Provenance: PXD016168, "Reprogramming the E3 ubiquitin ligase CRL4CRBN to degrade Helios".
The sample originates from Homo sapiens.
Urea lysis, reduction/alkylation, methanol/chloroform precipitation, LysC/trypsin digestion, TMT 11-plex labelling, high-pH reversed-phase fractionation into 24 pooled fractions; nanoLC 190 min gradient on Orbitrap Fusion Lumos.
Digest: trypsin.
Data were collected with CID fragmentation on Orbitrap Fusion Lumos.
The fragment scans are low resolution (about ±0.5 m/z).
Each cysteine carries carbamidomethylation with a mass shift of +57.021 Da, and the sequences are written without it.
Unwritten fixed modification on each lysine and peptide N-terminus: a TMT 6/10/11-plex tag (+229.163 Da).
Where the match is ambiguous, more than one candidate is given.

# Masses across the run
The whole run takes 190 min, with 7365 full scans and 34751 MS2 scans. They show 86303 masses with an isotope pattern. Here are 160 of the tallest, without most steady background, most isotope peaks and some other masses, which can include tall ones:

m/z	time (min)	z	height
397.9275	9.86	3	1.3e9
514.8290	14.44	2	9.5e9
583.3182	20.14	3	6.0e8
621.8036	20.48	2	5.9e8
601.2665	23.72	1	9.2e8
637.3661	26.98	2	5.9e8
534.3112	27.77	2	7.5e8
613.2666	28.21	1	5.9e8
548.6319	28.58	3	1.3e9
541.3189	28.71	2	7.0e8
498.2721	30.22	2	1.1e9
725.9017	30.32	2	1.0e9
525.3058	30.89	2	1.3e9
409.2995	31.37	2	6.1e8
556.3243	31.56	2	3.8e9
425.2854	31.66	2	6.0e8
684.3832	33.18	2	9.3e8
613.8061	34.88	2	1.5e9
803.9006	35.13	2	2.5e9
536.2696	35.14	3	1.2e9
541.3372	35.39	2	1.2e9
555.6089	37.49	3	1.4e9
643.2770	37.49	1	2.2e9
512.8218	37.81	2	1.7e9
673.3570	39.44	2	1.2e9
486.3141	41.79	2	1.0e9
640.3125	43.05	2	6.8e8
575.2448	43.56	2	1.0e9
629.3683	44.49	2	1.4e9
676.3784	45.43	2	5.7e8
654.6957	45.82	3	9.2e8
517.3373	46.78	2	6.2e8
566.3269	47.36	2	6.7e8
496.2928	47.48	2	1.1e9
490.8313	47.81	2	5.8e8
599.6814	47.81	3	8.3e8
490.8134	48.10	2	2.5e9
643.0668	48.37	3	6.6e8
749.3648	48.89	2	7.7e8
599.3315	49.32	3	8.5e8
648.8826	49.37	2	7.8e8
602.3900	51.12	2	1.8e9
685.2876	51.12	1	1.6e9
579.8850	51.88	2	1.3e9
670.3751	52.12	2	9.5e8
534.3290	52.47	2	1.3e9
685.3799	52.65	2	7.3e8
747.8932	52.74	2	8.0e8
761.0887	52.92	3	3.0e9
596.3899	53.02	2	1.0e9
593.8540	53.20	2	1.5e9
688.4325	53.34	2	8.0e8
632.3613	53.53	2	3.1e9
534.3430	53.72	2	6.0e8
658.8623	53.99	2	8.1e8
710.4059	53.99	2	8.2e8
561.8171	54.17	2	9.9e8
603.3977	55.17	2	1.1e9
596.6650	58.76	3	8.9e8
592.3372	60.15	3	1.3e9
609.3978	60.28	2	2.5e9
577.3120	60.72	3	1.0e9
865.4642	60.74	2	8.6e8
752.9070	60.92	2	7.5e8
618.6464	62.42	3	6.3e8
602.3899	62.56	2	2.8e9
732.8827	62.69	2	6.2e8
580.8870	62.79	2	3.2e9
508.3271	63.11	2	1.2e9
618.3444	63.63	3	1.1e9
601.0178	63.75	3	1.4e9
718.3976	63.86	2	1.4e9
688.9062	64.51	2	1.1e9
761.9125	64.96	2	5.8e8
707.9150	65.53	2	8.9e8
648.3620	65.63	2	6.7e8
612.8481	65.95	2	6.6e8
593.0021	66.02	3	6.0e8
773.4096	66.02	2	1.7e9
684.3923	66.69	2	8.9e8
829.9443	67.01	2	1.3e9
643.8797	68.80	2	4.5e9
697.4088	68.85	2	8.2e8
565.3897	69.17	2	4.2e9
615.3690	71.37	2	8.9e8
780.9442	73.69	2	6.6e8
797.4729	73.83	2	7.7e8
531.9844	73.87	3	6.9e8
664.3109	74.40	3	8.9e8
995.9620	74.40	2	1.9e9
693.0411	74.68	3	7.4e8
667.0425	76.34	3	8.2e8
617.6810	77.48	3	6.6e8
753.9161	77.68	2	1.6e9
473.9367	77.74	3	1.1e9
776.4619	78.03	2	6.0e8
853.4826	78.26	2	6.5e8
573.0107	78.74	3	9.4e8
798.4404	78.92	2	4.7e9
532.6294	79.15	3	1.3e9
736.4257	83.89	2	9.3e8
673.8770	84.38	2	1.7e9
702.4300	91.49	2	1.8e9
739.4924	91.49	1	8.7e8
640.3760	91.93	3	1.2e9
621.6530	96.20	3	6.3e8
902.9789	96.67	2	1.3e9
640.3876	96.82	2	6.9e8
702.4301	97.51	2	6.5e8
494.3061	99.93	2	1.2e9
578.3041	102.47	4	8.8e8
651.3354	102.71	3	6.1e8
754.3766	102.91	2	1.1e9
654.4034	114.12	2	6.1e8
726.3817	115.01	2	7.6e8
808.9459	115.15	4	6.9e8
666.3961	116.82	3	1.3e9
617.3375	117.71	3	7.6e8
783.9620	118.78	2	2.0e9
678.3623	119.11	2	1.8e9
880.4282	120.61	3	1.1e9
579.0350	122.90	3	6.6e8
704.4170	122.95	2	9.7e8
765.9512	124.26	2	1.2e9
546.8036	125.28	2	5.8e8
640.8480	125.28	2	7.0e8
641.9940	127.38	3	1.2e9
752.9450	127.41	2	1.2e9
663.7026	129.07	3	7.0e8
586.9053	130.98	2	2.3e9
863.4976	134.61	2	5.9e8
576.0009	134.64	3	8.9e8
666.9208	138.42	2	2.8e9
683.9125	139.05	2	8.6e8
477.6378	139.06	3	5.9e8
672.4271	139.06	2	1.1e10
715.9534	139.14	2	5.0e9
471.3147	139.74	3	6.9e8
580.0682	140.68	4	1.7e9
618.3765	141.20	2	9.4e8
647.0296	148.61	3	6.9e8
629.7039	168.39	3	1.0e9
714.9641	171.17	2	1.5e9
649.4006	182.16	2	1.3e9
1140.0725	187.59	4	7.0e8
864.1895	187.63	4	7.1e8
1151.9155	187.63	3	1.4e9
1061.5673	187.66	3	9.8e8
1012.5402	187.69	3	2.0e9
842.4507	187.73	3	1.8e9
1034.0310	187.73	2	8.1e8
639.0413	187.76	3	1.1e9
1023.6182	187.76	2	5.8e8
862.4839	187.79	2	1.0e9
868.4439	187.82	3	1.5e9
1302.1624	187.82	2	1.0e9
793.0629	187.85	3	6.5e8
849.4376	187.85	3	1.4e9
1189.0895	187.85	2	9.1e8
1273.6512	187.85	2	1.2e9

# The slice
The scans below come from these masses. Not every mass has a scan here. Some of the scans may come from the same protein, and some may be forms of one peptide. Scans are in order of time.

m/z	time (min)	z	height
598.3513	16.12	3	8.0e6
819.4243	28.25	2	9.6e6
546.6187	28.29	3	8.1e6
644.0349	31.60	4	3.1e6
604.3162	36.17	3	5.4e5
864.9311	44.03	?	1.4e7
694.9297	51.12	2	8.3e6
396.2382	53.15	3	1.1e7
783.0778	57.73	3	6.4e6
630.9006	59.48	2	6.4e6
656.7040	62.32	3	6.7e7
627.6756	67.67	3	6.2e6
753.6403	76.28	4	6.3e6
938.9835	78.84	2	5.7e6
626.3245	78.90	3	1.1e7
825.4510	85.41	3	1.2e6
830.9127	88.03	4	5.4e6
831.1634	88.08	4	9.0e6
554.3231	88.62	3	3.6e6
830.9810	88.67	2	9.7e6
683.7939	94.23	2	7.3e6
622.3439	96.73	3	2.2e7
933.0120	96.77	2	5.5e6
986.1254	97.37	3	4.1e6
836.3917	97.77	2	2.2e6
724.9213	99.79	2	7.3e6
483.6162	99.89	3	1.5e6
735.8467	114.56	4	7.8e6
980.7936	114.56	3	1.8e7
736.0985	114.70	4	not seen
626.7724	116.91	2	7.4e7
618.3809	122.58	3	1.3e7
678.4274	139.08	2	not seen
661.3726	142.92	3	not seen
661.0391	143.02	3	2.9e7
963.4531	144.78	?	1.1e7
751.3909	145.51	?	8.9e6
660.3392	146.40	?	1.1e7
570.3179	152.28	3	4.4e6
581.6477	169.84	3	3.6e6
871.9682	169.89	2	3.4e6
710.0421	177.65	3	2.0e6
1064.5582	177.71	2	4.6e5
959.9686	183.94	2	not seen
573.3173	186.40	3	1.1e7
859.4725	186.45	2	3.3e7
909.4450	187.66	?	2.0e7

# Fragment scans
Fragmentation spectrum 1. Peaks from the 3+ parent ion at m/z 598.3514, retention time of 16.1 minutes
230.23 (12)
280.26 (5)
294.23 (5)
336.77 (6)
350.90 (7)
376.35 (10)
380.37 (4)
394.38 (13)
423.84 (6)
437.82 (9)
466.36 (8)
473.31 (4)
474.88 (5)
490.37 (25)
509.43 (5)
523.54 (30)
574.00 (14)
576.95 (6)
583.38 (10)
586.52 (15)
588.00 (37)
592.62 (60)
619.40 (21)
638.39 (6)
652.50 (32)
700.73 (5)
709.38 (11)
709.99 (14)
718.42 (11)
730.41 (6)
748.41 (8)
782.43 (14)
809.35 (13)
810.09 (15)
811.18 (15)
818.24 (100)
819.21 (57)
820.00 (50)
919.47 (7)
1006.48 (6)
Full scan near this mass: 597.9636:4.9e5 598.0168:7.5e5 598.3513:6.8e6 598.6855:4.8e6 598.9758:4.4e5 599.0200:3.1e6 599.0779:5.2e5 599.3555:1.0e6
Peak labels:
376.35,y_1 +K
490.37,y_2 +N
619.40,y_3 +E
748.41,y_4 +E
919.47,y_6 +GN
1006.48,y_7 +S
294.23,b_1++ +K
350.90,b_2++ +L
394.38,b_3++ +S
437.82,b_4++ +S
466.36,b_5++ +G
523.54,b_6++ +N
588.00,b_7++ +E
652.50,b_8++ +E
709.38,b_9++ +N
473.31,y_2-NH3
730.41,y_4-H2O
592.62,prec-H2O+++
Assignment: KLSSGNEENK, very strong
Protein: Cysteine and histidine-rich domain-containing protein 1 (CHORDC1, Q9UHD1)

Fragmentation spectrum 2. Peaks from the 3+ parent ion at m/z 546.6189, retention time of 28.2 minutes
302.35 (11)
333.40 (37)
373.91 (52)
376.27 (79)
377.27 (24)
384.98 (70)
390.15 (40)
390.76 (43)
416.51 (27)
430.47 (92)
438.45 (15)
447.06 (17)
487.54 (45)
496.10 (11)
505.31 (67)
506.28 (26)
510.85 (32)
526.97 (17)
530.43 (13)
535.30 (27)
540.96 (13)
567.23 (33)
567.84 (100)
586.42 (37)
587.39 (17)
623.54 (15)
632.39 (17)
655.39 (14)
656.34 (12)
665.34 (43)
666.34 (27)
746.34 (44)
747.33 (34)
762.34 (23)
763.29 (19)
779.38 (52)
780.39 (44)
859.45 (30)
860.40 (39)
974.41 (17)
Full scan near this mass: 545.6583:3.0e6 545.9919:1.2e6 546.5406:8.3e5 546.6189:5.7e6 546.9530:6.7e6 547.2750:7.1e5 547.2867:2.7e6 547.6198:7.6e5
Peak labels:
376.27,y_1 +K
505.31,y_2 +E
665.34,y_3 +C
333.40,y_3++
779.38,y_4 +N
390.15,y_4++
447.06,y_5++ +I
526.97,y_6++ +C
586.42,b_3 +EVQ
746.34,b_4 +C
373.91,b_4++
859.45,b_5 +I
430.47,b_5++
487.54,b_6++ +N
567.23,b_7++ +C
762.34,y_4-NH3
540.96,prec-H2O+++
377.27,y_1 isotope
506.28,y_2 isotope
587.39,b_3 isotope
Assignment: EVQCINCEK, very strong
Protein: RING finger and CHY zinc finger domain-containing protein 1 (RCHY1, Q96PM5)

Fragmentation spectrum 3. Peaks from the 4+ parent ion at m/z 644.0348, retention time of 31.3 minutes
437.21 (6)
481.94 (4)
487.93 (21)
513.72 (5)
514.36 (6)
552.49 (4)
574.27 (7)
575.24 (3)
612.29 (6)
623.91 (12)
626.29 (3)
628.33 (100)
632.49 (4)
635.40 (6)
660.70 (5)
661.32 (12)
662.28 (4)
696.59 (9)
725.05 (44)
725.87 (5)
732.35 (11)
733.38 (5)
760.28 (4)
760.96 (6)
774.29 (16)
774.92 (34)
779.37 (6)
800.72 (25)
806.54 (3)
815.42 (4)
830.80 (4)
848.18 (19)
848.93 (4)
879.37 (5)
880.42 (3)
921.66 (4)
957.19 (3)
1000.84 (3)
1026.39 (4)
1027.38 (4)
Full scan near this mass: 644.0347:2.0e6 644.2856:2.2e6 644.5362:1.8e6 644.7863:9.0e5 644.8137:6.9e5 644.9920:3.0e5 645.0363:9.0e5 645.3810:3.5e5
Peak labels:
437.21,y_3 +FDR
574.27,y_4 +H
661.32,y_5 +S
732.35,y_6 +A
879.37,y_7 +M(+15.99)
1026.39,y_8 +F
513.72,y_8++
487.93,b_6++
696.59,b_10++
725.05,b_11++ +G
774.29,b_12++ +V
848.18,b_13++ +F
800.72,y_14++ or b_19+++
662.28,y_5 isotope
733.38,y_6 isotope
880.42,y_7 isotope
Assignment: RECPSDECGAGVFM(+15.99)ASHFDR, very strong
Protein: Ubiquitin-ribosomal protein eS31 fusion protein (RPS27A, P62979)

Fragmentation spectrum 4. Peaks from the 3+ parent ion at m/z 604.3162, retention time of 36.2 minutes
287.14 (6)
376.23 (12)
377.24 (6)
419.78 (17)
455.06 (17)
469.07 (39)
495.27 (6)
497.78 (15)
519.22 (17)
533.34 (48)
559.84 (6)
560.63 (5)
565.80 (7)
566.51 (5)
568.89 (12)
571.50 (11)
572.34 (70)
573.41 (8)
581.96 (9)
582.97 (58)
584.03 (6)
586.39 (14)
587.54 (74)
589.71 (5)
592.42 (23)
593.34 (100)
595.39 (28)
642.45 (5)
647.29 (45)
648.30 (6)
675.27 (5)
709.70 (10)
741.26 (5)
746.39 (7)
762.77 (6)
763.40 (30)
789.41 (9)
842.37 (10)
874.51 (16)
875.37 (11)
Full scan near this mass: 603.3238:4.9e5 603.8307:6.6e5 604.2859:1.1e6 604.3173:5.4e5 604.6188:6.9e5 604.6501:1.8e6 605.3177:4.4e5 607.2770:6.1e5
Peak labels:
647.29,y_5
746.39,y_6 +V
874.51,y_8 +GA
495.27,b_2 +QH
419.78,b_5++ +LDD
469.07,b_6++ +V
497.78,b_7++ +G
533.34,b_8++ +A
582.97,b_9++ +V
287.14,y_2-NH3
648.30,y_5 isotope
875.37,y_8 isotope
Assignment: QHLDDVGAVPM(+15.99)VER, strong
Protein: KAT8 regulatory NSL complex subunit 1 (KANSL1, Q7Z3B3)

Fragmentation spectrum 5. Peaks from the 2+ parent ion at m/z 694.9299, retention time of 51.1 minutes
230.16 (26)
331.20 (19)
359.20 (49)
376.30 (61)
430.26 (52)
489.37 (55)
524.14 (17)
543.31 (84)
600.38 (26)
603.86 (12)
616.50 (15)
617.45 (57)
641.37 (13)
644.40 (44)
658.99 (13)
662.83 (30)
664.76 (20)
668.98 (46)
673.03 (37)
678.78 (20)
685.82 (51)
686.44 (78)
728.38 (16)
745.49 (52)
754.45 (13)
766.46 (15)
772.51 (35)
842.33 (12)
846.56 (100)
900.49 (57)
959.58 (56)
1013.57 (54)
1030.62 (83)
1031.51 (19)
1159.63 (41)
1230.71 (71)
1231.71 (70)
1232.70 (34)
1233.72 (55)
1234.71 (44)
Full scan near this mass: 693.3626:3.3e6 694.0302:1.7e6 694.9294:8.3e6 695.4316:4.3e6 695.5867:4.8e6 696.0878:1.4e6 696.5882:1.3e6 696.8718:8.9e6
Peak labels:
376.30,y_1 +K
489.37,y_2 +L
617.45,y_3 +Q
745.49,y_4 +Q
846.56,y_5 +T
959.58,y_6 +L
1030.62,y_7 +A
359.20,b_1 +E
430.26,b_2 +A
543.31,b_3 +L
644.40,b_4 +T
772.51,b_5 +Q
900.49,b_6 +Q
1013.57,b_7 +L
600.38,y_3-NH3
728.38,y_4-NH3
754.45,b_5-H2O
331.20,a_1
685.82,prec-H2O++
1031.51,y_7 isotope
Assignment: EALTQQLK, very strong
Protein: ADP-ribosylation factor-like protein 13B (ARL13B, Q3SXY8)

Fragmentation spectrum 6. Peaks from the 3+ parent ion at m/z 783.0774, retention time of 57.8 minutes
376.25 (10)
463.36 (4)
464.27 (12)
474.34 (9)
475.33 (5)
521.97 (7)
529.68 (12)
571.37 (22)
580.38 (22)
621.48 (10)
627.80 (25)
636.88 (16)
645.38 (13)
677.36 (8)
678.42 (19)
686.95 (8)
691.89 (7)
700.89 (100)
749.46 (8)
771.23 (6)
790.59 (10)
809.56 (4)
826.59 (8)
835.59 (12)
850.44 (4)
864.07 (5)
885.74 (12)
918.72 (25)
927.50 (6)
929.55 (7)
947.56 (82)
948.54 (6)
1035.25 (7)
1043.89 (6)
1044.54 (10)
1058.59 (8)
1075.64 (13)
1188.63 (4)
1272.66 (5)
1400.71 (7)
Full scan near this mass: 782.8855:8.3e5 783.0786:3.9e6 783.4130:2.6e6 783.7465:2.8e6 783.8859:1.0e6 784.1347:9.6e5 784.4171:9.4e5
Peak labels:
376.25,y_1 +K
463.36,y_2 +S
621.48,y_4 +GT
678.42,y_5 +G
749.46,y_6 +A
850.44,y_7 +T
947.56,y_8 +P
474.34,y_8++
1075.64,y_9 +Q
1188.63,y_10 +L
645.38,y_11++ +T
677.36,b_4
927.50,b_6 +IH
464.27,b_6++
580.38,b_8++ +MT
1272.66,b_9 +L
1400.71,b_10 +Q
700.89,b_10++
835.59,b_13++ +PTA
864.07,b_14++ +G
929.55,y_8-H2O
627.80,b_9-H2O++
691.89,b_10-H2O++
826.59,b_13-H2O++
1058.59,b_7 or y_9-NH3
948.54,y_8 isotope
Assignment: CASEIHMTLQPTAGGTSK, very strong
Protein: Nesprin-2 (SYNE2, Q8WXH0)

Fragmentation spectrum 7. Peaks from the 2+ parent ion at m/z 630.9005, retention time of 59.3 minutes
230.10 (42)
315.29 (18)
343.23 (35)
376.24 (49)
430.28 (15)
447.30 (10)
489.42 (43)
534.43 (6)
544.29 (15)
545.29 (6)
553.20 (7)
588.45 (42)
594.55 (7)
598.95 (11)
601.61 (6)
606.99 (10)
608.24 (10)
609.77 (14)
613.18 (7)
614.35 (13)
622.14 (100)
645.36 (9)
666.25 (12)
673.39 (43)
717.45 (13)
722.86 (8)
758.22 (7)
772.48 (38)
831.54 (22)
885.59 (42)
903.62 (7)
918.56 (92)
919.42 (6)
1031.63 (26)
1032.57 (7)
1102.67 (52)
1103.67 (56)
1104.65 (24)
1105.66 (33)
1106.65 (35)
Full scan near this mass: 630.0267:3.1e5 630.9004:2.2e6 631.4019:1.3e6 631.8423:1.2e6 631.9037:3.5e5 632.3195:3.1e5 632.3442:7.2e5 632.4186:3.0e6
Peak labels:
376.24,y_1 +K
489.42,y_2 +L
588.45,y_3 +V
717.45,y_4 +E
831.54,y_5 +N
918.56,y_6 +S
343.23,b_1 +I
430.28,b_2 +S
544.29,b_3 +N
673.39,b_4 +E
772.48,b_5 +V
885.59,b_6 +L
315.29,a_1
645.36,a_4
622.14,prec-H2O++
545.29,b_3 isotope
919.42,y_6 isotope
Assignment: ISNEVLK, very strong
Protein: Nesprin-2 (SYNE2, Q8WXH0)

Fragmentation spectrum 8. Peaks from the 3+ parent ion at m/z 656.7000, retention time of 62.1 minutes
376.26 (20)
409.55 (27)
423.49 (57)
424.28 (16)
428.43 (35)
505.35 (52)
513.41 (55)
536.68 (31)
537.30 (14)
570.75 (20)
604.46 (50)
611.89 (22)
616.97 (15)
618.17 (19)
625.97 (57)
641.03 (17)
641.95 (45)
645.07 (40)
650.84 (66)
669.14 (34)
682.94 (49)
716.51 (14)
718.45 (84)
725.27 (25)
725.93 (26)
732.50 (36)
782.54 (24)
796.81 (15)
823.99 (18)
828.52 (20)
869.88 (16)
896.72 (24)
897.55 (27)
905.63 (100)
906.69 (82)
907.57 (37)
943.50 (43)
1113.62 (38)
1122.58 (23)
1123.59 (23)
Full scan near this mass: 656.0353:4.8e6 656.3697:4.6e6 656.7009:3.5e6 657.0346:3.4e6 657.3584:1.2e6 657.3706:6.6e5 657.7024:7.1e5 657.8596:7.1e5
Peak labels:
376.26,y_1 +K
505.35,y_2 +E
604.46,y_3 +V
718.45,y_4 +N
428.43,y_5++ +H
513.41,y_7++ +GL
570.75,y_8++ +N(+0.98)
828.52,b_5
943.50,b_6 +N(+0.98)
1113.62,b_8 +GL
625.97,b_9++ +H
682.94,b_10++ +N
732.50,b_11++ +V
796.81,b_12++ +E
1122.58,y_8-H2O
616.97,b_9-H2O++
650.84,prec-H2O+++
Assignment: IEEINN(+0.98)GLHNVEK, very strong
Protein: Nesprin-2 (SYNE2, Q8WXH0)

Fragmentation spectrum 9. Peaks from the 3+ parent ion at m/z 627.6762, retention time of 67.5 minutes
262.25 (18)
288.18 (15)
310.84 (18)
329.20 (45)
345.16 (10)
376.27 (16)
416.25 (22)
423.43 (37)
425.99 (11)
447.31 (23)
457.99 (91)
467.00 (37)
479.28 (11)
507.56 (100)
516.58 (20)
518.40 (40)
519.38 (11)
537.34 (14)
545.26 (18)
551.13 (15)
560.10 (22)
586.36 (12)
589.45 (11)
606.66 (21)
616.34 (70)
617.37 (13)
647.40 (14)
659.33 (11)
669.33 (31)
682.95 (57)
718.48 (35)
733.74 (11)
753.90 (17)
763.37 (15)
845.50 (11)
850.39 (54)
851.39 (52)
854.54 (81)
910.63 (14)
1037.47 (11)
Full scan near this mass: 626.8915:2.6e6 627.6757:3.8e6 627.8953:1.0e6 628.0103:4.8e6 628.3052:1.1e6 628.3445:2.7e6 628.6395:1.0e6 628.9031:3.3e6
Peak labels:
288.18,y_2 +LR
416.25,y_3 +Q
545.26,y_4 +E
616.34,y_5 +A
763.37,y_6 +M(+15.99)
850.39,y_7 +S
425.99,y_7++
329.20,b_1 +V
262.25,b_3++ +PP
310.84,b_4++ +P
845.50,b_6 +PQ
423.43,b_6++
467.00,b_7++ +S
516.58,b_8++ +V
560.10,b_9++ +S
669.33,b_11++ +M(+15.99)A
733.74,b_12++ +E
457.99,b_7-H2O++
507.56,b_8-H2O++
617.37,y_5 isotope
Assignment: VPPPPQSVSM(+15.99)AEQLR, very strong
Protein: SHC-transforming protein 1 (SHC1, P29353)

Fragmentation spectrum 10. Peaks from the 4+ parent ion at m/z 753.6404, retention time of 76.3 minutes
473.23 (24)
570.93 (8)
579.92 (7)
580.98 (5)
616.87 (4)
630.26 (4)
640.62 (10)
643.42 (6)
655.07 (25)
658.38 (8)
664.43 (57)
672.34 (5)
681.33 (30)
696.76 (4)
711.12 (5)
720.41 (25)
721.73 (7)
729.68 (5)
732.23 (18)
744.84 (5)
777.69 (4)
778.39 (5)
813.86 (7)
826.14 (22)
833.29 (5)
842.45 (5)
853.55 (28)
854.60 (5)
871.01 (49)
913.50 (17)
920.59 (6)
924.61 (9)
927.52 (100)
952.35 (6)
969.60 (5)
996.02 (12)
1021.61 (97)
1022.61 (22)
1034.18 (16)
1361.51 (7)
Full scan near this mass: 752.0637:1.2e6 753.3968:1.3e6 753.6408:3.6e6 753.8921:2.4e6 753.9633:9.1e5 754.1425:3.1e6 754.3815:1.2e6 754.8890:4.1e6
Peak labels:
643.42,y_6
853.55,y_8 +PL
924.61,y_9 +A
1021.61,y_10 +P
579.92,y_11++ +H
777.69,y_16++
826.14,y_17++ +P
969.60,y_20++ +ASE
1034.18,y_21++ +E
473.23,b_6++
616.87,b_9++ +EAS
1361.51,b_10 +E
681.33,b_10++
778.39,b_12++ +PP
813.86,b_13++ +A
996.02,b_17++
664.43,b_17+++
871.01,b_15++ or b_23+++
854.60,y_8 isotope
1022.61,y_10 isotope
Assignment: EERGEDEASEPPAGGLHPAPLQLGLGR, very strong
Protein: Fibrosin-1-like protein (FBRSL1, Q9HCM7)

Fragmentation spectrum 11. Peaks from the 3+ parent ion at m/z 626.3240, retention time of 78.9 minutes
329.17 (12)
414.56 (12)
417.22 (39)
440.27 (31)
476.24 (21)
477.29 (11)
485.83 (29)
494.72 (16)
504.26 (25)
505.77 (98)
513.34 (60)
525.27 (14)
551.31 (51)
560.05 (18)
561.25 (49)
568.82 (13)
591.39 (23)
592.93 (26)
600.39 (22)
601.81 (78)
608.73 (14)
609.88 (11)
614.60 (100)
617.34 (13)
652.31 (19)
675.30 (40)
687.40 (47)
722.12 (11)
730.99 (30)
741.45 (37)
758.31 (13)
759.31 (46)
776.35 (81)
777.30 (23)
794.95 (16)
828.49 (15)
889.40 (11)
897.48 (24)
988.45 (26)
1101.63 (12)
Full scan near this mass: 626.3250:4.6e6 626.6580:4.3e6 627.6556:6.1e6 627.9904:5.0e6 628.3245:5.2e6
Peak labels:
417.22,y_4
504.26,y_5 +S
561.25,y_6 +G
675.30,y_7 +N
776.35,y_8 +T
889.40,y_9 +I
525.27,y_10++ +C
568.82,y_11++ +S
513.34,b_3 +AVI
741.45,b_5 +PM
828.49,b_6 +S
988.45,b_7 +C
494.72,b_7++
1101.63,b_8 +I
551.31,b_8++
601.81,b_9++ +T
687.40,b_11++ +NG
730.99,b_12++ +S
759.31,b_13++ +G
794.95,b_14++ +A
758.31,y_8-H2O
592.93,b_9-H2O++
777.30,y_8 isotope
Assignment: AVIPMSCITNGSGANR, very strong
Protein: Echinoderm microtubule-associated protein-like 4 (EML4, Q9HC35)

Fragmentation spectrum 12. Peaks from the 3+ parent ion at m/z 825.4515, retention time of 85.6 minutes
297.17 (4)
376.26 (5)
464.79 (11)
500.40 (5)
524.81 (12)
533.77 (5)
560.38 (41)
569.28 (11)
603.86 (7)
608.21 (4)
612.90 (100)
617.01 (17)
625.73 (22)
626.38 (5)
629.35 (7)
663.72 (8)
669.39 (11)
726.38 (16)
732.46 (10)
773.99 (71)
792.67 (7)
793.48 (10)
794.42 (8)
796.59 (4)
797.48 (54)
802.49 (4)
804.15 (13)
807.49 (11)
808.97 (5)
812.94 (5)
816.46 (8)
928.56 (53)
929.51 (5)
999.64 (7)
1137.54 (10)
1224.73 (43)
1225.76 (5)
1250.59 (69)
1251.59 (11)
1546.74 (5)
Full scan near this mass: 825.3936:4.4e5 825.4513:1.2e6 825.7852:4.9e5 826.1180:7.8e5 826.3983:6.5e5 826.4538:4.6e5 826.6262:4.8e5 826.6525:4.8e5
Peak labels:
376.26,y_1 +K
560.38,y_3 +LA
732.46,y_5 +N(+0.98)G
928.56,y_7 +PV
464.79,y_7++
999.64,y_8 +A
500.40,y_8++
1224.73,y_10 +PQ
612.90,y_10++
669.39,y_11++ +L
533.77,b_8++
1137.54,b_9 +A
569.28,b_9++
1250.59,b_10 +L
625.73,b_10++
1546.74,b_13 +PQA
773.99,b_13++
603.86,y_10-H2O++
617.01,b_10-H2O++
1225.76,y_10 isotope
1251.59,b_10 isotope
Assignment: TM(+15.99)NTSGQTALPQAPVN(+0.98)GLAK, strong
Protein: KAT8 regulatory NSL complex subunit 1 (KANSL1, Q7Z3B3)

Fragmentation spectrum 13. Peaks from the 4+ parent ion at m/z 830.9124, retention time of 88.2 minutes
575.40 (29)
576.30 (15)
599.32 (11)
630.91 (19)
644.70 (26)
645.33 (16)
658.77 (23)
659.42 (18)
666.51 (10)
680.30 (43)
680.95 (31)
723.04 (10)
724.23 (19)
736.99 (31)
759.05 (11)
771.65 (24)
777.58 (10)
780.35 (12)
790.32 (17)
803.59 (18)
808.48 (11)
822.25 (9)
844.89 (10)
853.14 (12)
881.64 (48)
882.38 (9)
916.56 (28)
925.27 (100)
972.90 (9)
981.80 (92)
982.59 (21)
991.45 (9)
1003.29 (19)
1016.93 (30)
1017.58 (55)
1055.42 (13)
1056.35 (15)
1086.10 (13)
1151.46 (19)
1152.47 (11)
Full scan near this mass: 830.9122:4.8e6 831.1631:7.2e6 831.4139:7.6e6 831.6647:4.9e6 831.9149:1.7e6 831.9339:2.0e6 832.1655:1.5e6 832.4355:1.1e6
Peak labels:
575.40,y_3 +QAK
803.59,y_5 +LD
853.14,y_13++
881.64,y_14++ +G
925.27,y_15++ +S
981.80,y_16++ +L
1016.93,y_17++ +A
724.23,y_18+++ +H
777.58,y_19+++ +C
790.32,b_5
991.45,b_7 +SN
1151.46,b_8 +C
680.30,b_10++ +HA
736.99,b_11++ +L
780.35,b_12++ +S
1003.29,b_17++
759.05,y_11++ or b_19+++
1152.47,b_8 isotope
Assignment: CLTGESNCHALSGSTAELREDLDQAK, very strong
Protein: Nesprin-2 (SYNE2, Q8WXH0)

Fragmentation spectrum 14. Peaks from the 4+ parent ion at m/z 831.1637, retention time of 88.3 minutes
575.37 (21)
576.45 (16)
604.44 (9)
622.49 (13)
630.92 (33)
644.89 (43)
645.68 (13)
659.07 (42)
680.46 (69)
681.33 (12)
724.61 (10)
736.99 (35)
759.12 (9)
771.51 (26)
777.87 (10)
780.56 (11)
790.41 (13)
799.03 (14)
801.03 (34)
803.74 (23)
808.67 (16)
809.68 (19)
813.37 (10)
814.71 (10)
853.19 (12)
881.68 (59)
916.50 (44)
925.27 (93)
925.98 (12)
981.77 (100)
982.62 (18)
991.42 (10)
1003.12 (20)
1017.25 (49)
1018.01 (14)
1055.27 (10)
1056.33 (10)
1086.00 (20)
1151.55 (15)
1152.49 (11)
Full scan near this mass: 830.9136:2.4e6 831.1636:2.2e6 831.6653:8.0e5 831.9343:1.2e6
Peak labels:
575.37,y_3 +QAK
803.74,y_5 +LD
659.07,y_9++
853.19,y_13++
881.68,y_14++ +G
925.27,y_15++ +S
981.77,y_16++ +L
1017.25,y_17++ +A
1086.00,y_18++ +H
604.44,b_3 +CLT
790.41,b_5 +GE
991.42,b_7 +SN
1151.55,b_8 +C
644.89,b_9++ +H
680.46,b_10++ +A
736.99,b_11++ +L
780.56,b_12++ +S
1003.12,b_17++
759.12,y_11++ or b_19+++
1152.49,b_8 isotope
Assignment: CLTGESNCHALSGSTAELREDLDQAK as its M+1 isotope, very strong
Protein: Nesprin-2 (SYNE2, Q8WXH0)

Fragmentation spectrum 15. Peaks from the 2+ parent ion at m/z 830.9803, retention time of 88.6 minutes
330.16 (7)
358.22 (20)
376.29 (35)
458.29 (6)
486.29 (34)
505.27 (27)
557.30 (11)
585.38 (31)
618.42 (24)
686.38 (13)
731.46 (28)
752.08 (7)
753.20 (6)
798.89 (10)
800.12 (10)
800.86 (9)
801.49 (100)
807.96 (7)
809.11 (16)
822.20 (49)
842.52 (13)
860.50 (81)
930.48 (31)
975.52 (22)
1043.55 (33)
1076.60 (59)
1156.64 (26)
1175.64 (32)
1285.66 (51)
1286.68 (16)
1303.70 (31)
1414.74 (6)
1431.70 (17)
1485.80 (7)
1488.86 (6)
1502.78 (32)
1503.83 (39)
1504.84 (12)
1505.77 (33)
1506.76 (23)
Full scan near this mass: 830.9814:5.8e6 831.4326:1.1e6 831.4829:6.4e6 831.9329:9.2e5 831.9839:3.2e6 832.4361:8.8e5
Peak labels:
376.29,y_1 +K
505.27,y_2 +E
618.42,y_3 +L
731.46,y_4 +L
860.50,y_5 +E
975.52,y_6 +D
1076.60,y_7 +T
1175.64,y_8 +V
1303.70,y_9 +Q
358.22,b_1 +Q
486.29,b_2 +Q
585.38,b_3 +V
686.38,b_4 +T
801.49,b_5 +D
930.48,b_6 +E
1043.55,b_7 +L
1156.64,b_8 +L
1285.66,b_9 +E
842.52,y_5-H2O
330.16,a_1
458.29,a_2
557.30,a_3
822.20,prec-H2O++
Assignment: QQVTDELLEK, very strong
Protein: F-box/LRR-repeat protein 17 (FBXL17, Q9UF56)

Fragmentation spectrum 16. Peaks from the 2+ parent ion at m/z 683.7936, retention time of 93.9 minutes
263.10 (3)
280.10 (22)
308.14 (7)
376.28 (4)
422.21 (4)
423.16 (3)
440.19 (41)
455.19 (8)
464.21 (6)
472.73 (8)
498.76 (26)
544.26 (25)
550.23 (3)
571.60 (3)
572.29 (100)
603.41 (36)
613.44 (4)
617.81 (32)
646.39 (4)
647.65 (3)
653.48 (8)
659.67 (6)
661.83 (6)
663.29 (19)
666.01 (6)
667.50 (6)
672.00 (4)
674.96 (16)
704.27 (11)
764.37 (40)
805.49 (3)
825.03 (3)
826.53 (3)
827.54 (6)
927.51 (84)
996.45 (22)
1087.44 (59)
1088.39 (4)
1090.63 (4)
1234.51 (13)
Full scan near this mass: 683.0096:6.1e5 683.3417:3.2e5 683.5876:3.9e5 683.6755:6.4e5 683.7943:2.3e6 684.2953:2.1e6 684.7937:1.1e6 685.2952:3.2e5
Peak labels:
280.10,y_2 +FN
440.19,y_3 +C
603.41,y_4 +Y
704.27,y_5 +T
550.23,b_2 +CC
663.29,b_3 +L
764.37,b_4 +T
927.51,b_5 +Y
1087.44,b_6 +C
1234.51,b_7 +F
263.10,y_2-NH3
422.21,y_3-H2O
674.96,prec-H2O++
1088.39,b_6 isotope
Assignment: CCLTYCFN, very strong
Protein: Ubiquitin-ribosomal protein eS31 fusion protein (RPS27A, P62979)

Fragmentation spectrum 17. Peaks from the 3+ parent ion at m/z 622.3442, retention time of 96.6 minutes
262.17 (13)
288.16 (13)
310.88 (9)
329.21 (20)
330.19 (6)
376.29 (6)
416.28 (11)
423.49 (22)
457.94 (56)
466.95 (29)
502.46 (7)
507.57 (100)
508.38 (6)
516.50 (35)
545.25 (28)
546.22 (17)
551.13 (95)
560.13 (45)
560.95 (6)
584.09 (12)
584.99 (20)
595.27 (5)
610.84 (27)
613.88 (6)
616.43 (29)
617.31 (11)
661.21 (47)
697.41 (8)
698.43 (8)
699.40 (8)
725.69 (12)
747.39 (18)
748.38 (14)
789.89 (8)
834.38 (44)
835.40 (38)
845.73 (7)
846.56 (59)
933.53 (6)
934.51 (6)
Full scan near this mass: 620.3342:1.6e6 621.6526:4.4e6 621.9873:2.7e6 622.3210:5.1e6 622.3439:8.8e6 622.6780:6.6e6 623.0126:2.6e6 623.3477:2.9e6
Against scan 9, the neutral mass is about 16.00 Da lighter. Shared peaks include that scan's b_3++, b_4++, b_7++, b_8++, b_9++, y_2, y_3 and y_4. Shifted by that mass, divided by the ion's charge: scan 9's b_11++ to 661.21, b_12++ to 725.69, y_6 to 747.39, y_7 to 834.38.
Peak labels:
288.16,y_2 +LR
416.28,y_3 +Q
545.25,y_4 +E
747.39,y_6 +MA
834.38,y_7 +S
933.53,y_8 +V
329.21,b_1 +V
262.17,b_3++ +PP
310.88,b_4++ +P
466.95,b_7++ +PQS
516.50,b_8++ +V
560.13,b_9++ +S
661.21,b_11++ +MA
725.69,b_12++ +E
789.89,b_13++ +Q
457.94,b_7-H2O++
507.57,b_8-H2O++
Assignment: VPPPPQSVSMAEQLR, very strong
Protein: SHC-transforming protein 1 (SHC1, P29353)

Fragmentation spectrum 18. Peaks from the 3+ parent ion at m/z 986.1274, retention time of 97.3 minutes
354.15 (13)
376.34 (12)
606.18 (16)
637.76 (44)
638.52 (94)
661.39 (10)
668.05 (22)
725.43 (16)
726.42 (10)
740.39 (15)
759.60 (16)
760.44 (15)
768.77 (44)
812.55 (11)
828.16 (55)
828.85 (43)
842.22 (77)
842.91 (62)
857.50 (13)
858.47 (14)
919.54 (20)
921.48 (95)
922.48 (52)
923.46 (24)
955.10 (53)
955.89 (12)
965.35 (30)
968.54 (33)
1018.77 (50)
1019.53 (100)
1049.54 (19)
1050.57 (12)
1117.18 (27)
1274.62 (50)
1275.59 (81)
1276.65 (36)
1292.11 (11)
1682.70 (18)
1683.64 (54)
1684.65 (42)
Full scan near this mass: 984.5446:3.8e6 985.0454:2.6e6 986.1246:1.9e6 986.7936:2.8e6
Peak labels:
376.34,y_1 +K
638.52,y_3 +M(+15.99)D
725.43,y_4 +S
921.48,y_6 +PV
1049.54,y_7 +Q
1274.62,y_10 +PGA
637.76,y_10++
1019.53,b_6
668.05,b_8++ +WE
768.77,b_11++ +GSG
1682.70,b_12 +F
842.22,b_12++
1018.77,b_16++
759.60,b_11-H2O++
922.48,y_6 isotope
1050.57,y_7 isotope
Assignment: CHQFCGWEGSGFPGAQPVSM(+15.99)DK, strong
Protein: mRNA-capping enzyme (RNGTT, O60942)

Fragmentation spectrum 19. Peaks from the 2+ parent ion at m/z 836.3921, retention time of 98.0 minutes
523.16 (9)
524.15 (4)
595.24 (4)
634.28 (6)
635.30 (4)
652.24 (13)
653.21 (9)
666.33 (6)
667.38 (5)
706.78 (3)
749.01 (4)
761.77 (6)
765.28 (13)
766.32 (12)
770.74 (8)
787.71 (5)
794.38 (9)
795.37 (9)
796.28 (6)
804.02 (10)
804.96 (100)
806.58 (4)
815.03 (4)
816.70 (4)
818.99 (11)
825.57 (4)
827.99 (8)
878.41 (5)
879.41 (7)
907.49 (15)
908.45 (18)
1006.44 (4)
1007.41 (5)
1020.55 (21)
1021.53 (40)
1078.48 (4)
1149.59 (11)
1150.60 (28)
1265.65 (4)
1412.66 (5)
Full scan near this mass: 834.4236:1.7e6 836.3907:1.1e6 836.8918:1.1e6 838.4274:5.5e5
Peak labels:
523.16,y_4
652.24,y_5 +E
765.28,y_6 +L
878.41,y_7 +L
1006.44,y_8 +Q
595.24,b_3 +SDY
666.33,b_4 +A
794.38,b_5 +Q
907.49,b_6 +L
1020.55,b_7 +L
1149.59,b_8 +E
634.28,y_5-H2O
879.41,a_6
524.15,y_4 isotope
Assignment: SDYAQLLEDM(+15.99)QN, very strong
Protein: V-type proton ATPase catalytic subunit A (ATP6V1A, P38606)

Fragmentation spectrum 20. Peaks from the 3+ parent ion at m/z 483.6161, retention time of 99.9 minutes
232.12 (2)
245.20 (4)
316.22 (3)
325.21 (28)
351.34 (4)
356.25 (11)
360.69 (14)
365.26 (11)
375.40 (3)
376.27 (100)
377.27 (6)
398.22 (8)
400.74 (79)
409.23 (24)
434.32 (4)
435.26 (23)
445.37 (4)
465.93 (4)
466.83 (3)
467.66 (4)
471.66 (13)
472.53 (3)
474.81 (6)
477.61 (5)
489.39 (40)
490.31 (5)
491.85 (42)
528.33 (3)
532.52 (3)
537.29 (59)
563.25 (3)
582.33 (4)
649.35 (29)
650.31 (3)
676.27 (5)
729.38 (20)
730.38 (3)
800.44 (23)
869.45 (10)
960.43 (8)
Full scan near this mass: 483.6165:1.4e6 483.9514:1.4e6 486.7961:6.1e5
Peak labels:
376.27,y_1 +K
489.39,y_2 +L
245.20,y_2++
649.35,y_3 +C
325.21,y_3++
360.69,y_4++ +A
434.32,y_5++ +F
398.22,b_2 +PA
582.33,b_4 +PS
729.38,b_5 +F
365.26,b_5++
800.44,b_6 +A
400.74,b_6++
960.43,b_7 +C
537.29,b_8++ +L
356.25,b_5-H2O++
471.66,b_7-H2O++
528.33,b_8-H2O++
377.27,y_1 isotope
490.31,y_2 isotope
650.31,y_3 isotope
730.38,b_5 isotope
Assignment: PAPSFACLK, very strong
Protein: Cerebellar degeneration-related protein 2 (CDR2, Q01850)

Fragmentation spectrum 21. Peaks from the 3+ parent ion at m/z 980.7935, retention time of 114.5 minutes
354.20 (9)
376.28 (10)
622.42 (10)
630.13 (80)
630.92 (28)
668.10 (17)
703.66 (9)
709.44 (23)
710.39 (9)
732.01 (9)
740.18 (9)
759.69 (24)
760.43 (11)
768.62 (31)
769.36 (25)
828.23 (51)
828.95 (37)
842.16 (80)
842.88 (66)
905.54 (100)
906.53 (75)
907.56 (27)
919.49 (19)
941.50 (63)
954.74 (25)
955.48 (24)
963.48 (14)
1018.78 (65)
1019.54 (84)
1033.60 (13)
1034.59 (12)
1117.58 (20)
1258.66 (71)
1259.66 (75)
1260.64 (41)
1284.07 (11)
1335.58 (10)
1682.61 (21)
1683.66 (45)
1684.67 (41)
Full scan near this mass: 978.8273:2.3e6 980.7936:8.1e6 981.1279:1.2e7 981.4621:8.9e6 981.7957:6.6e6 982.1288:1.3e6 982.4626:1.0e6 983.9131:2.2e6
Against scan 18, the neutral mass is about 16.00 Da lighter. The peaks in common include that scan's b_6, b_8++, b_11++, b_12, b_12++, b_16++ and y_1. Shifted by that mass: scan 18's y_3 to 622.42, y_4 to 709.44, y_6 to 905.54, y_7 to 1033.60, y_10 to 1258.66.
Peak labels:
376.28,y_1 +K
622.42,y_3 +MD
709.44,y_4 +S
905.54,y_6 +PV
1033.60,y_7 +Q
1258.66,y_10 +PGA
630.13,y_10++
703.66,y_11++ +F
732.01,y_12++ +G
1019.54,b_6
668.10,b_8++ +WE
740.18,b_10++ +GS
768.62,b_11++ +G
1682.61,b_12 +F
842.16,b_12++
954.74,b_15++ +PGA
1018.78,b_16++ +Q
759.69,b_11-H2O++ or b_11-NH3++
710.39,y_4 isotope
906.53,y_6 isotope
Assignment: CHQFCGWEGSGFPGAQPVSMDK, strong
Protein: mRNA-capping enzyme (RNGTT, O60942)

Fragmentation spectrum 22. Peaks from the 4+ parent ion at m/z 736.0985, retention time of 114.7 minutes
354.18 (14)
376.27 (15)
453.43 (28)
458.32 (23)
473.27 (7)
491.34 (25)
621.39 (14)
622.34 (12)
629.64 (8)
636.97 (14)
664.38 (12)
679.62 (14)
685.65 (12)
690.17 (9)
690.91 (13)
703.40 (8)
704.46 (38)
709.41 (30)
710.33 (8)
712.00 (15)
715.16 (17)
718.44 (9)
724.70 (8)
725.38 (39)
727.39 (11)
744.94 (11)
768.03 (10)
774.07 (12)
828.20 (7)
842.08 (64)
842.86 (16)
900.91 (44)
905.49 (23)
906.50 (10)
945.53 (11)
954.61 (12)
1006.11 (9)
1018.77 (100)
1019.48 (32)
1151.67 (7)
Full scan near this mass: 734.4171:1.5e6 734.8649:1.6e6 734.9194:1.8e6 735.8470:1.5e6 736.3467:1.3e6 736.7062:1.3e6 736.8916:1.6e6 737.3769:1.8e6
Peak labels:
376.27,y_1 +K
491.34,y_2 +D
622.34,y_3 +M
709.41,y_4 +S
905.49,y_6 +PV
453.43,y_6++
703.40,y_11++
1019.48,b_6
842.08,b_12++
954.61,b_15++ +PGA
1018.77,b_16++ +Q
473.27,y_2-H2O
710.33,y_4 isotope
906.50,y_6 isotope
Assignment: CHQFCGWEGSGFPGAQPVSMDK as its M+1 isotope, strong
Protein: mRNA-capping enzyme (RNGTT, O60942)

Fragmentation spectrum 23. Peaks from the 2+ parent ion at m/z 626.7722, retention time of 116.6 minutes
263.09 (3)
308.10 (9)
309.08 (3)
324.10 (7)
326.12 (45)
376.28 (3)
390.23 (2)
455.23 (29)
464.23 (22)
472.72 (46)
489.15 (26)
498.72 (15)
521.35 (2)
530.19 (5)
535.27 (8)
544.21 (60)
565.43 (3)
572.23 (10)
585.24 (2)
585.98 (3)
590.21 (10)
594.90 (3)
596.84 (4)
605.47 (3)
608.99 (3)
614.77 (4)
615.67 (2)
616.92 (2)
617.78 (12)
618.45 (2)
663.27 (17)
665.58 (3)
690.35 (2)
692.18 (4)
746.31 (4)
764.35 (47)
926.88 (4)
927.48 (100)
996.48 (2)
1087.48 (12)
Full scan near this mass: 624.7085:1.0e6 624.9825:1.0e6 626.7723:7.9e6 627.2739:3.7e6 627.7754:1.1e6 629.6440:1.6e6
Relative to scan 16, this peptide measures about 114.04 Da lighter. The peaks in common include scan 16's b_3, b_4, b_5 and b_6. Moved by the same mass: that scan's y_3 to 326.12 (y_2 here), y_4 to 489.15 (y_3 here), y_5 to 590.21 (y_4 here).
Peak labels:
326.12,y_2 +CF
489.15,y_3 +Y
590.21,y_4 +T
390.23,b_1 +C
663.27,b_3 +CL
764.35,b_4 +T
927.48,b_5 +Y
1087.48,b_6 +C
308.10,y_2-H2O
572.23,y_4-H2O
746.31,b_4-H2O
617.78,prec-H2O++
Assignment: CCLTYCF, very strong
Protein: Ubiquitin-ribosomal protein eS31 fusion protein (RPS27A, P62979) (or a close relative)

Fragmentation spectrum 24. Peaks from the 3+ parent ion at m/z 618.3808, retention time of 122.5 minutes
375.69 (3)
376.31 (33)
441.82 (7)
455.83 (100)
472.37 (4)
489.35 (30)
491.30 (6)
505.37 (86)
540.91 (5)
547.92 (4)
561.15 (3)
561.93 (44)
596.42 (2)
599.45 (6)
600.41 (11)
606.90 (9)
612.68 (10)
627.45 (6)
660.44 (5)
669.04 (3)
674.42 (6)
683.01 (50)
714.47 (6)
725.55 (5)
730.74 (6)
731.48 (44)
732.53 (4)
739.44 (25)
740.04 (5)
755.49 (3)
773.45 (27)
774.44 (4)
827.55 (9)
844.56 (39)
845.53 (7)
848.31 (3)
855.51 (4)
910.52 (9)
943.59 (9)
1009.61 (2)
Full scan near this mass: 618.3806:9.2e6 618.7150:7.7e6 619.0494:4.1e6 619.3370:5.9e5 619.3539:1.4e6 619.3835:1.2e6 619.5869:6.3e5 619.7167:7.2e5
Peak labels:
376.31,y_1 +K
489.35,y_2 +I
731.48,y_4 +NQ
844.56,y_5 +L
943.59,y_6 +V
540.91,y_7++ +H
660.44,b_4
773.45,b_5 +L
910.52,b_6 +H
455.83,b_6++
1009.61,b_7 +V
505.37,b_7++
561.93,b_8++ +L
683.01,b_10++ +NQ
739.44,b_11++ +I
599.45,y_3-H2O
600.41,y_3-NH3
714.47,y_4-NH3
827.55,y_5-NH3
755.49,b_5-H2O
612.68,prec-H2O+++
732.53,y_4 isotope
774.44,b_5 isotope
845.53,y_5 isotope
Assignment: LETSLHVLNQIK, very strong
Protein: Nesprin-2 (SYNE2, Q8WXH0)

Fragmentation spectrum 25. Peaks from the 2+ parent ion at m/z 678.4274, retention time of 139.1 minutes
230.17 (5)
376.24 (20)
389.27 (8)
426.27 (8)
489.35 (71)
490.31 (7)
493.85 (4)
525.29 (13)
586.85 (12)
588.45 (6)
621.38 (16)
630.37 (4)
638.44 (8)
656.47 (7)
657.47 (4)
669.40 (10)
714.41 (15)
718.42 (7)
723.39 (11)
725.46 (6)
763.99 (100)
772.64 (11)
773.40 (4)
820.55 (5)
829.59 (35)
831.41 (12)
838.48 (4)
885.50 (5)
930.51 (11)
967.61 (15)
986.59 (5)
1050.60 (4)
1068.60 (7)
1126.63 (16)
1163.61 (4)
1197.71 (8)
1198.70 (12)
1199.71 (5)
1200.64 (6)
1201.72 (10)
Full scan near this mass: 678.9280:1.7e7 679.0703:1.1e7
Peak labels:
389.27,y_3 +TLR
718.42,y_6 +SLE
831.41,y_7 +L
930.51,y_8 +V
426.27,b_2 +PV
525.29,b_3 +V
638.44,b_4 +L
725.46,b_5 +S
838.48,b_6 +L
967.61,b_7 +E
1068.60,b_8 +T
621.38,b_4-NH3
820.55,b_6-H2O
1050.60,b_8-H2O
1163.61,b_9-H2O
669.40,prec-H2O++
Assignment: PVVLSLETLR, very strong
Protein: Nesprin-2 (SYNE2, Q8WXH0)

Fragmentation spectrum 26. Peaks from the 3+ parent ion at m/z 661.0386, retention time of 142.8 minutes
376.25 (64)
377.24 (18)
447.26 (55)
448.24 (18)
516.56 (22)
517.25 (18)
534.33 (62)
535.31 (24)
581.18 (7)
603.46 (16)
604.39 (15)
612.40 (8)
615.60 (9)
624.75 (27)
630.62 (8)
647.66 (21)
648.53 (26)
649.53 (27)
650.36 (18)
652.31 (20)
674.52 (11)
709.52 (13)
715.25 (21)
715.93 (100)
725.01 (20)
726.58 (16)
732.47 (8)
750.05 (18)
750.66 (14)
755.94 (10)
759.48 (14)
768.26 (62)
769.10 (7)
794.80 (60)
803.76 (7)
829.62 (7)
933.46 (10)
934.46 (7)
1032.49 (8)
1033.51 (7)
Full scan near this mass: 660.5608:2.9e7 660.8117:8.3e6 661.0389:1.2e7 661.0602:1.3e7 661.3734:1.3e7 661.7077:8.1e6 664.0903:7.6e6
Peak labels:
376.25,y_1 +K
447.26,y_2 +A
534.33,y_3 +S
647.66,y_4 +L
933.46,b_6
1032.49,b_7 +V
581.18,b_8++ +Q
624.75,b_9++ +S
768.26,b_12++ +SLS
803.76,b_13++ +A
615.60,b_9-H2O++
517.25,y_3-NH3 or b_7++
377.24,y_1 isotope
448.24,y_2 isotope
535.31,y_3 isotope
934.46,b_6 isotope
Assignment: DNVDLFVQSSLSAK, strong
Protein: Protein MMS22-like (MMS22L, Q6ZRQ5)

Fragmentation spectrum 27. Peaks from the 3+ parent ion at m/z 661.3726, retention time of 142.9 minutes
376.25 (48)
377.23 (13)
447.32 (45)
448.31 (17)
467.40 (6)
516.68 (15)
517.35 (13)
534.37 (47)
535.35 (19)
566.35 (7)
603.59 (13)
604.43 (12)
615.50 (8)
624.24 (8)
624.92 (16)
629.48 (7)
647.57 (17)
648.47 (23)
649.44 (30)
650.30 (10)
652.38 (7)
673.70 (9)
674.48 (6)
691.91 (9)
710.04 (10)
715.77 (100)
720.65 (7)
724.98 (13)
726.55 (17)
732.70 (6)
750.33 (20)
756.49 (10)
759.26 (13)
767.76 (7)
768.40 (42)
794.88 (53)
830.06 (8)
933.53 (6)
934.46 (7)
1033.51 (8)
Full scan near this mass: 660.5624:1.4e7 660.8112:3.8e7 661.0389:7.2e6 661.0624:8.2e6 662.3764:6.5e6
Peak labels:
376.25,y_1 +K
447.32,y_2 +A
534.37,y_3 +S
647.57,y_4 +L
933.53,b_6
624.24,b_9++ +VQS
629.48,y_4-H2O
615.50,b_9-H2O++
715.77,b_11-H2O++
768.40,b_12++ or b_5-H2O
377.23,y_1 isotope
448.31,y_2 isotope
535.35,y_3 isotope
Assignment: DNVDLFVQSSLSAK as its M+1 isotope, moderate; alternatively DN(+0.98)VDLFVQSSLSAK, very weak
Either deamidation, or the instrument picked a heavier isotope.
Protein: Protein MMS22-like (MMS22L, Q6ZRQ5)

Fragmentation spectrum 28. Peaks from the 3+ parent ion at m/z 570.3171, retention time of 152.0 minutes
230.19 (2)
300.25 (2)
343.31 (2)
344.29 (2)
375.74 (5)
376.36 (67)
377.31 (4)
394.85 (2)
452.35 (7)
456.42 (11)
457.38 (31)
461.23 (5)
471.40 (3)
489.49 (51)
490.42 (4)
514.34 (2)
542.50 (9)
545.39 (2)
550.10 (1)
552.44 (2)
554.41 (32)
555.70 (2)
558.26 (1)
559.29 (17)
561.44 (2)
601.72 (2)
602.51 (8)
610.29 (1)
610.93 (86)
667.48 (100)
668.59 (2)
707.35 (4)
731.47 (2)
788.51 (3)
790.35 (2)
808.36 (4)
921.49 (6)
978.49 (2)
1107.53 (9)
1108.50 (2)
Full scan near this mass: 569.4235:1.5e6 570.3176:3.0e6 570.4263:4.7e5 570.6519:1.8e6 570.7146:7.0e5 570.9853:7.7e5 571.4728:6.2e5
Peak labels:
376.36,y_1 +K
489.49,y_2 +L
602.51,y_3 +L
788.51,y_5 +GE
707.35,b_4
808.36,b_5 +T
921.49,b_6 +L
461.23,b_6++
978.49,b_7 +G
1107.53,b_8 +E
554.41,b_8++
610.93,b_9++ +L
667.48,b_10++ +L
471.40,y_2-H2O
452.35,b_6-H2O++
559.29,b_3-NH3 or y_8-NH3++
377.31,y_1 isotope
490.42,y_2 isotope
1108.50,b_8 isotope
Assignment: CEGMTLGELLK, very strong
Protein: Isoform 6 of Sp110 nuclear body protein (SP110, Q9HB58-6) (or a close relative)

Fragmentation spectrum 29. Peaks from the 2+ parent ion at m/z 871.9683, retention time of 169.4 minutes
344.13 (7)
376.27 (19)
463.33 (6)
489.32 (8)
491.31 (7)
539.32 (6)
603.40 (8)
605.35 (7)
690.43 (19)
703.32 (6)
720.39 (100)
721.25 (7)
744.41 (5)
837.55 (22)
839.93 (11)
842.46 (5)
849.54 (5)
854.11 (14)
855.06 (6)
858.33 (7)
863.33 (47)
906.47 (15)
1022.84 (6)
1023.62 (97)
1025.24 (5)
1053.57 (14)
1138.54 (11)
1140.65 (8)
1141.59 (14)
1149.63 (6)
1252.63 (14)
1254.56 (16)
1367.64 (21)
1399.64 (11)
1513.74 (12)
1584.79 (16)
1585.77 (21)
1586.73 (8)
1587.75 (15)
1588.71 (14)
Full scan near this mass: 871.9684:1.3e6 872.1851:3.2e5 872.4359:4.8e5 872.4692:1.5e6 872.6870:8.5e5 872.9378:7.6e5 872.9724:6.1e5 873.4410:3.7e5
Peak labels:
376.27,y_1 +K
489.32,y_2 +I
603.40,y_3 +N
690.43,y_4 +S
837.55,y_5 +F
1023.62,y_6 +W
1138.54,y_7 +D
1252.63,y_8 +N
1399.64,y_9 +F
344.13,b_1 +N
491.31,b_2 +F
605.35,b_3 +N
720.39,b_4 +D
906.47,b_5 +W
1053.57,b_6 +F
1140.65,b_7 +S
1254.56,b_8 +N
1367.64,b_9 +I
703.32,b_4-NH3
463.33,a_2
863.33,prec-H2O++
721.25,b_4 isotope
Assignment: NFNDWFSNIK, very strong
Protein: Nesprin-2 (SYNE2, Q8WXH0)

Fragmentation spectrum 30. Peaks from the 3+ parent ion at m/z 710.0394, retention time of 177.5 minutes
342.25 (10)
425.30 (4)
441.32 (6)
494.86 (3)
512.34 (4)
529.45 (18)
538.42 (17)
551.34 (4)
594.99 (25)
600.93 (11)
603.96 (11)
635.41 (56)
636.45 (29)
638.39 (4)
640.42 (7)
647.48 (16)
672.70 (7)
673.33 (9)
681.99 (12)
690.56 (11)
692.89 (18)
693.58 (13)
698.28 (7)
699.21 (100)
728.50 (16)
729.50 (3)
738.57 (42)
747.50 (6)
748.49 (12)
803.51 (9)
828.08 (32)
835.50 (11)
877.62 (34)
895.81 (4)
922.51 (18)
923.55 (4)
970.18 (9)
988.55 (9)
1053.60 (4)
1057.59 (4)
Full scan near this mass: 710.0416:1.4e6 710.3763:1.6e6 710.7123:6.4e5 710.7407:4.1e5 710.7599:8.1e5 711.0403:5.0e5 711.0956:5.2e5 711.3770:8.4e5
Peak labels:
425.30,y_3 +SYR
635.41,y_5 +PL
748.49,y_6 +L
835.50,y_7 +S
922.51,y_8 +S
1053.60,y_9 +M
690.56,b_4
803.51,b_5 +L
988.55,b_7 +GQ
494.86,b_7++
603.96,b_9++ +SM
647.48,b_10++ +S
747.50,b_12++ +SL
1057.59,b_8-H2O
529.45,b_8-H2O++
594.99,b_9-H2O++
638.39,b_10-H2O++
681.99,b_11-H2O++
738.57,b_12-H2O++
538.42,y_4 or b_8++
636.45,y_5 isotope
923.55,y_8 isotope
Assignment: METVLGQSMSSLPLSYR, very strong
Protein: Nesprin-2 (SYNE2, Q8WXH0)

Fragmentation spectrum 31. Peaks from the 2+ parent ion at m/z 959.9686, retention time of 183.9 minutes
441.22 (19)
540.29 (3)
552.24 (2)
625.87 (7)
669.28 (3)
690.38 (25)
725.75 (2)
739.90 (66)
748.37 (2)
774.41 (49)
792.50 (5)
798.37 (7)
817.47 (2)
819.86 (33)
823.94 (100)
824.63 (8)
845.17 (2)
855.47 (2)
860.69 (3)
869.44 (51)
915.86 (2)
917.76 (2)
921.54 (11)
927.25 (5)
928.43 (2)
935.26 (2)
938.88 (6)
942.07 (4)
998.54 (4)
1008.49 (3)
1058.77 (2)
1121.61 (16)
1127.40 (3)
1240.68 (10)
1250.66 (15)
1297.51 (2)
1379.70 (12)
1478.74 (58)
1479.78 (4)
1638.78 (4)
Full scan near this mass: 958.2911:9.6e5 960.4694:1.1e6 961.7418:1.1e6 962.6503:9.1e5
Peak labels:
441.22,y_3 +CVY
540.29,y_4 +V
669.28,y_5 +E
798.37,y_6 +E
998.54,y_8 +SL
1127.40,y_9 +E
1240.68,y_10 +L
1297.51,y_11 +G
792.50,b_5
921.54,b_6 +E
1008.49,b_7 +S
1121.61,b_8 +L
1250.66,b_9 +E
1379.70,b_10 +E
1478.74,b_11 +V
1638.78,b_12 +C
774.41,b_5-H2O
1479.78,b_11 isotope
Assignment: TYQGLESLEEVCVY, very strong
Protein: Cysteine and histidine-rich domain-containing protein 1 (CHORDC1, Q9UHD1)

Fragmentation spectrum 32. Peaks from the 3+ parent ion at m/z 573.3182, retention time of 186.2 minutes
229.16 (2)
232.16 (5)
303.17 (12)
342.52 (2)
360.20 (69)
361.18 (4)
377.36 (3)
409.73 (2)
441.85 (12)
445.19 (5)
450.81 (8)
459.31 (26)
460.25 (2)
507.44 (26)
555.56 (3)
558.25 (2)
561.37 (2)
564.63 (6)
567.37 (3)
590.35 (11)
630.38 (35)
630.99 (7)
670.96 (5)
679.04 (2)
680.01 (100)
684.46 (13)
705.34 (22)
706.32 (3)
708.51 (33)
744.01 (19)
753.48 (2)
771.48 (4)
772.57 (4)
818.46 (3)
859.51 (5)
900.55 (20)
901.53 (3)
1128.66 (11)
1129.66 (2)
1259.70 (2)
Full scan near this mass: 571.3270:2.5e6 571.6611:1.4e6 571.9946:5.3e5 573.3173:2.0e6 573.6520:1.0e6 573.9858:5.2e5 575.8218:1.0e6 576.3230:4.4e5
Peak labels:
232.16,y_2 +GR
303.17,y_3 +A
360.20,y_4 +G
459.31,y_5 +V
590.35,y_6 +M
705.34,y_7 +D
818.46,y_8 +L
409.73,y_8++
684.46,b_4
771.48,b_5 +S
900.55,b_6 +E
450.81,b_6++
507.44,b_7++ +L
1128.66,b_8 +D
1259.70,b_9 +M
630.38,b_9++
680.01,b_10++ +V
708.51,b_11++ +G
744.01,b_12++ +A
772.57,b_13++ +G
753.48,b_5-H2O
670.96,b_10-H2O++
567.37,prec-H2O+++
361.18,y_4 isotope
460.25,y_5 isotope
706.32,y_7 isotope
901.53,b_6 isotope
1129.66,b_8 isotope
Assignment: LLDISELDMVGAGR, very strong
Protein: Negative elongation factor A (NELFA, Q9H3P2)

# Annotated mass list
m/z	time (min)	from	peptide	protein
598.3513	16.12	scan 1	KLSSGNEENK	CHORDC1
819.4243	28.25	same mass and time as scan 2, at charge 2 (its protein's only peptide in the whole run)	EVQCINCEK	RCHY1 (rests on one peptide)
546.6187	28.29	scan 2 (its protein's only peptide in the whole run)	EVQCINCEK	RCHY1 (rests on one peptide)
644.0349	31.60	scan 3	RECPSDECGAGVFM(+15.99)ASHFDR	RPS27A
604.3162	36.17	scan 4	QHLDDVGAVPM(+15.99)VER	KANSL1
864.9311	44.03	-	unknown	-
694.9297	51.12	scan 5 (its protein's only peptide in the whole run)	EALTQQLK	ARL13B (rests on one peptide)
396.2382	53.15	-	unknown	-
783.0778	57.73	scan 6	CASEIHMTLQPTAGGTSK	SYNE2
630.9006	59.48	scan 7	ISNEVLK	SYNE2
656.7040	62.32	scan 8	IEEINN(+0.98)GLHNVEK	SYNE2
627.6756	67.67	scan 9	VPPPPQSVSM(+15.99)AEQLR	SHC1
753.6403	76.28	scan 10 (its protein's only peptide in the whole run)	EERGEDEASEPPAGGLHPAPLQLGLGR	FBRSL1 (rests on one peptide)
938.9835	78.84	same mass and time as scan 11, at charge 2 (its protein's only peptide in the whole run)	AVIPMSCITNGSGANR	EML4 (rests on one peptide)
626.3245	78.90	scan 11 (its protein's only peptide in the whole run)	AVIPMSCITNGSGANR	EML4 (rests on one peptide)
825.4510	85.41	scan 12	TM(+15.99)NTSGQTALPQAPVN(+0.98)GLAK	KANSL1
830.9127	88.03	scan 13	CLTGESNCHALSGSTAELREDLDQAK	SYNE2
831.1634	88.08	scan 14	CLTGESNCHALSGSTAELREDLDQAK as its M+1 isotope	SYNE2
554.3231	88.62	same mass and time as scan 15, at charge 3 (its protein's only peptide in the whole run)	QQVTDELLEK	FBXL17 (rests on one peptide)
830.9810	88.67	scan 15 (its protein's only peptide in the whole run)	QQVTDELLEK	FBXL17 (rests on one peptide)
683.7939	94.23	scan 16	CCLTYCFN	RPS27A
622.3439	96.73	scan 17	VPPPPQSVSMAEQLR	SHC1
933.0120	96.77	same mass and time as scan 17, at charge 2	VPPPPQSVSMAEQLR	SHC1
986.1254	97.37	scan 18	CHQFCGWEGSGFPGAQPVSM(+15.99)DK	RNGTT
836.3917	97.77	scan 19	SDYAQLLEDM(+15.99)QN	ATP6V1A
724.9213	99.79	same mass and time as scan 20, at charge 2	PAPSFACLK	CDR2
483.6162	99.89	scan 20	PAPSFACLK	CDR2
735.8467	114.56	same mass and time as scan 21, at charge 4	CHQFCGWEGSGFPGAQPVSMDK	RNGTT
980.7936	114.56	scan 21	CHQFCGWEGSGFPGAQPVSMDK	RNGTT
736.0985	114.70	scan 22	CHQFCGWEGSGFPGAQPVSMDK as its M+1 isotope	RNGTT
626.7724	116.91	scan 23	CCLTYCF	RPS27A (or a close relative)
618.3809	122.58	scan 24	LETSLHVLNQIK	SYNE2
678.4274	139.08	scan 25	PVVLSLETLR	SYNE2
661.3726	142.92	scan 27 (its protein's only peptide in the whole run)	DNVDLFVQSSLSAK as its M+1 isotope (uncertain)	MMS22L (rests on one peptide)
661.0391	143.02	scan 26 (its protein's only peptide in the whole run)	DNVDLFVQSSLSAK	MMS22L (rests on one peptide)
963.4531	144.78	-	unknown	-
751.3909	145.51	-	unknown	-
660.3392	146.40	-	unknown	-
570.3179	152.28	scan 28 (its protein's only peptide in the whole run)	CEGMTLGELLK	SP110 (or a close relative) (rests on one peptide)
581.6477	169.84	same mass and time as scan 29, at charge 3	NFNDWFSNIK	SYNE2
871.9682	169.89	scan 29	NFNDWFSNIK	SYNE2
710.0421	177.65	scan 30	METVLGQSMSSLPLSYR	SYNE2
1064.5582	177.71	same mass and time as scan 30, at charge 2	METVLGQSMSSLPLSYR	SYNE2
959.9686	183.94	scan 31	TYQGLESLEEVCVY	CHORDC1
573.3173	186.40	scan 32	LLDISELDMVGAGR	NELFA
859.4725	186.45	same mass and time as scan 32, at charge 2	LLDISELDMVGAGR	NELFA
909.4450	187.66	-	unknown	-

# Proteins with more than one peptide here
- Scans 1 and 31: 2 peptides of Cysteine and histidine-rich domain-containing protein 1 (CHORDC1, Q9UHD1). These scans cover residues 134-143 and 165-178 of its 332 residues.
- Scans 3, 16 and 23: 3 peptides of Ubiquitin-ribosomal protein eS31 fusion protein (RPS27A, P62979). These scans cover residues 119-138 and 144-151 of its 156 residues. 1 of the peptides could also come from a close relative.
- Scans 4 and 12: 2 peptides of KAT8 regulatory NSL complex subunit 1 (KANSL1, Q7Z3B3). These scans cover residues 140-159 and 749-762 of its 1105 residues.
- Scans 6, 7, 8, 13, 14, 24, 25, 29 and 30: 8 peptides of Nesprin-2 (SYNE2, Q8WXH0). These scans cover residues 1032-1049, 1733-1758, 1846-1855, 3158-3169, 3378-3394, 3675-3681, 3692-3704 and 5305-5314 of its 6885 residues.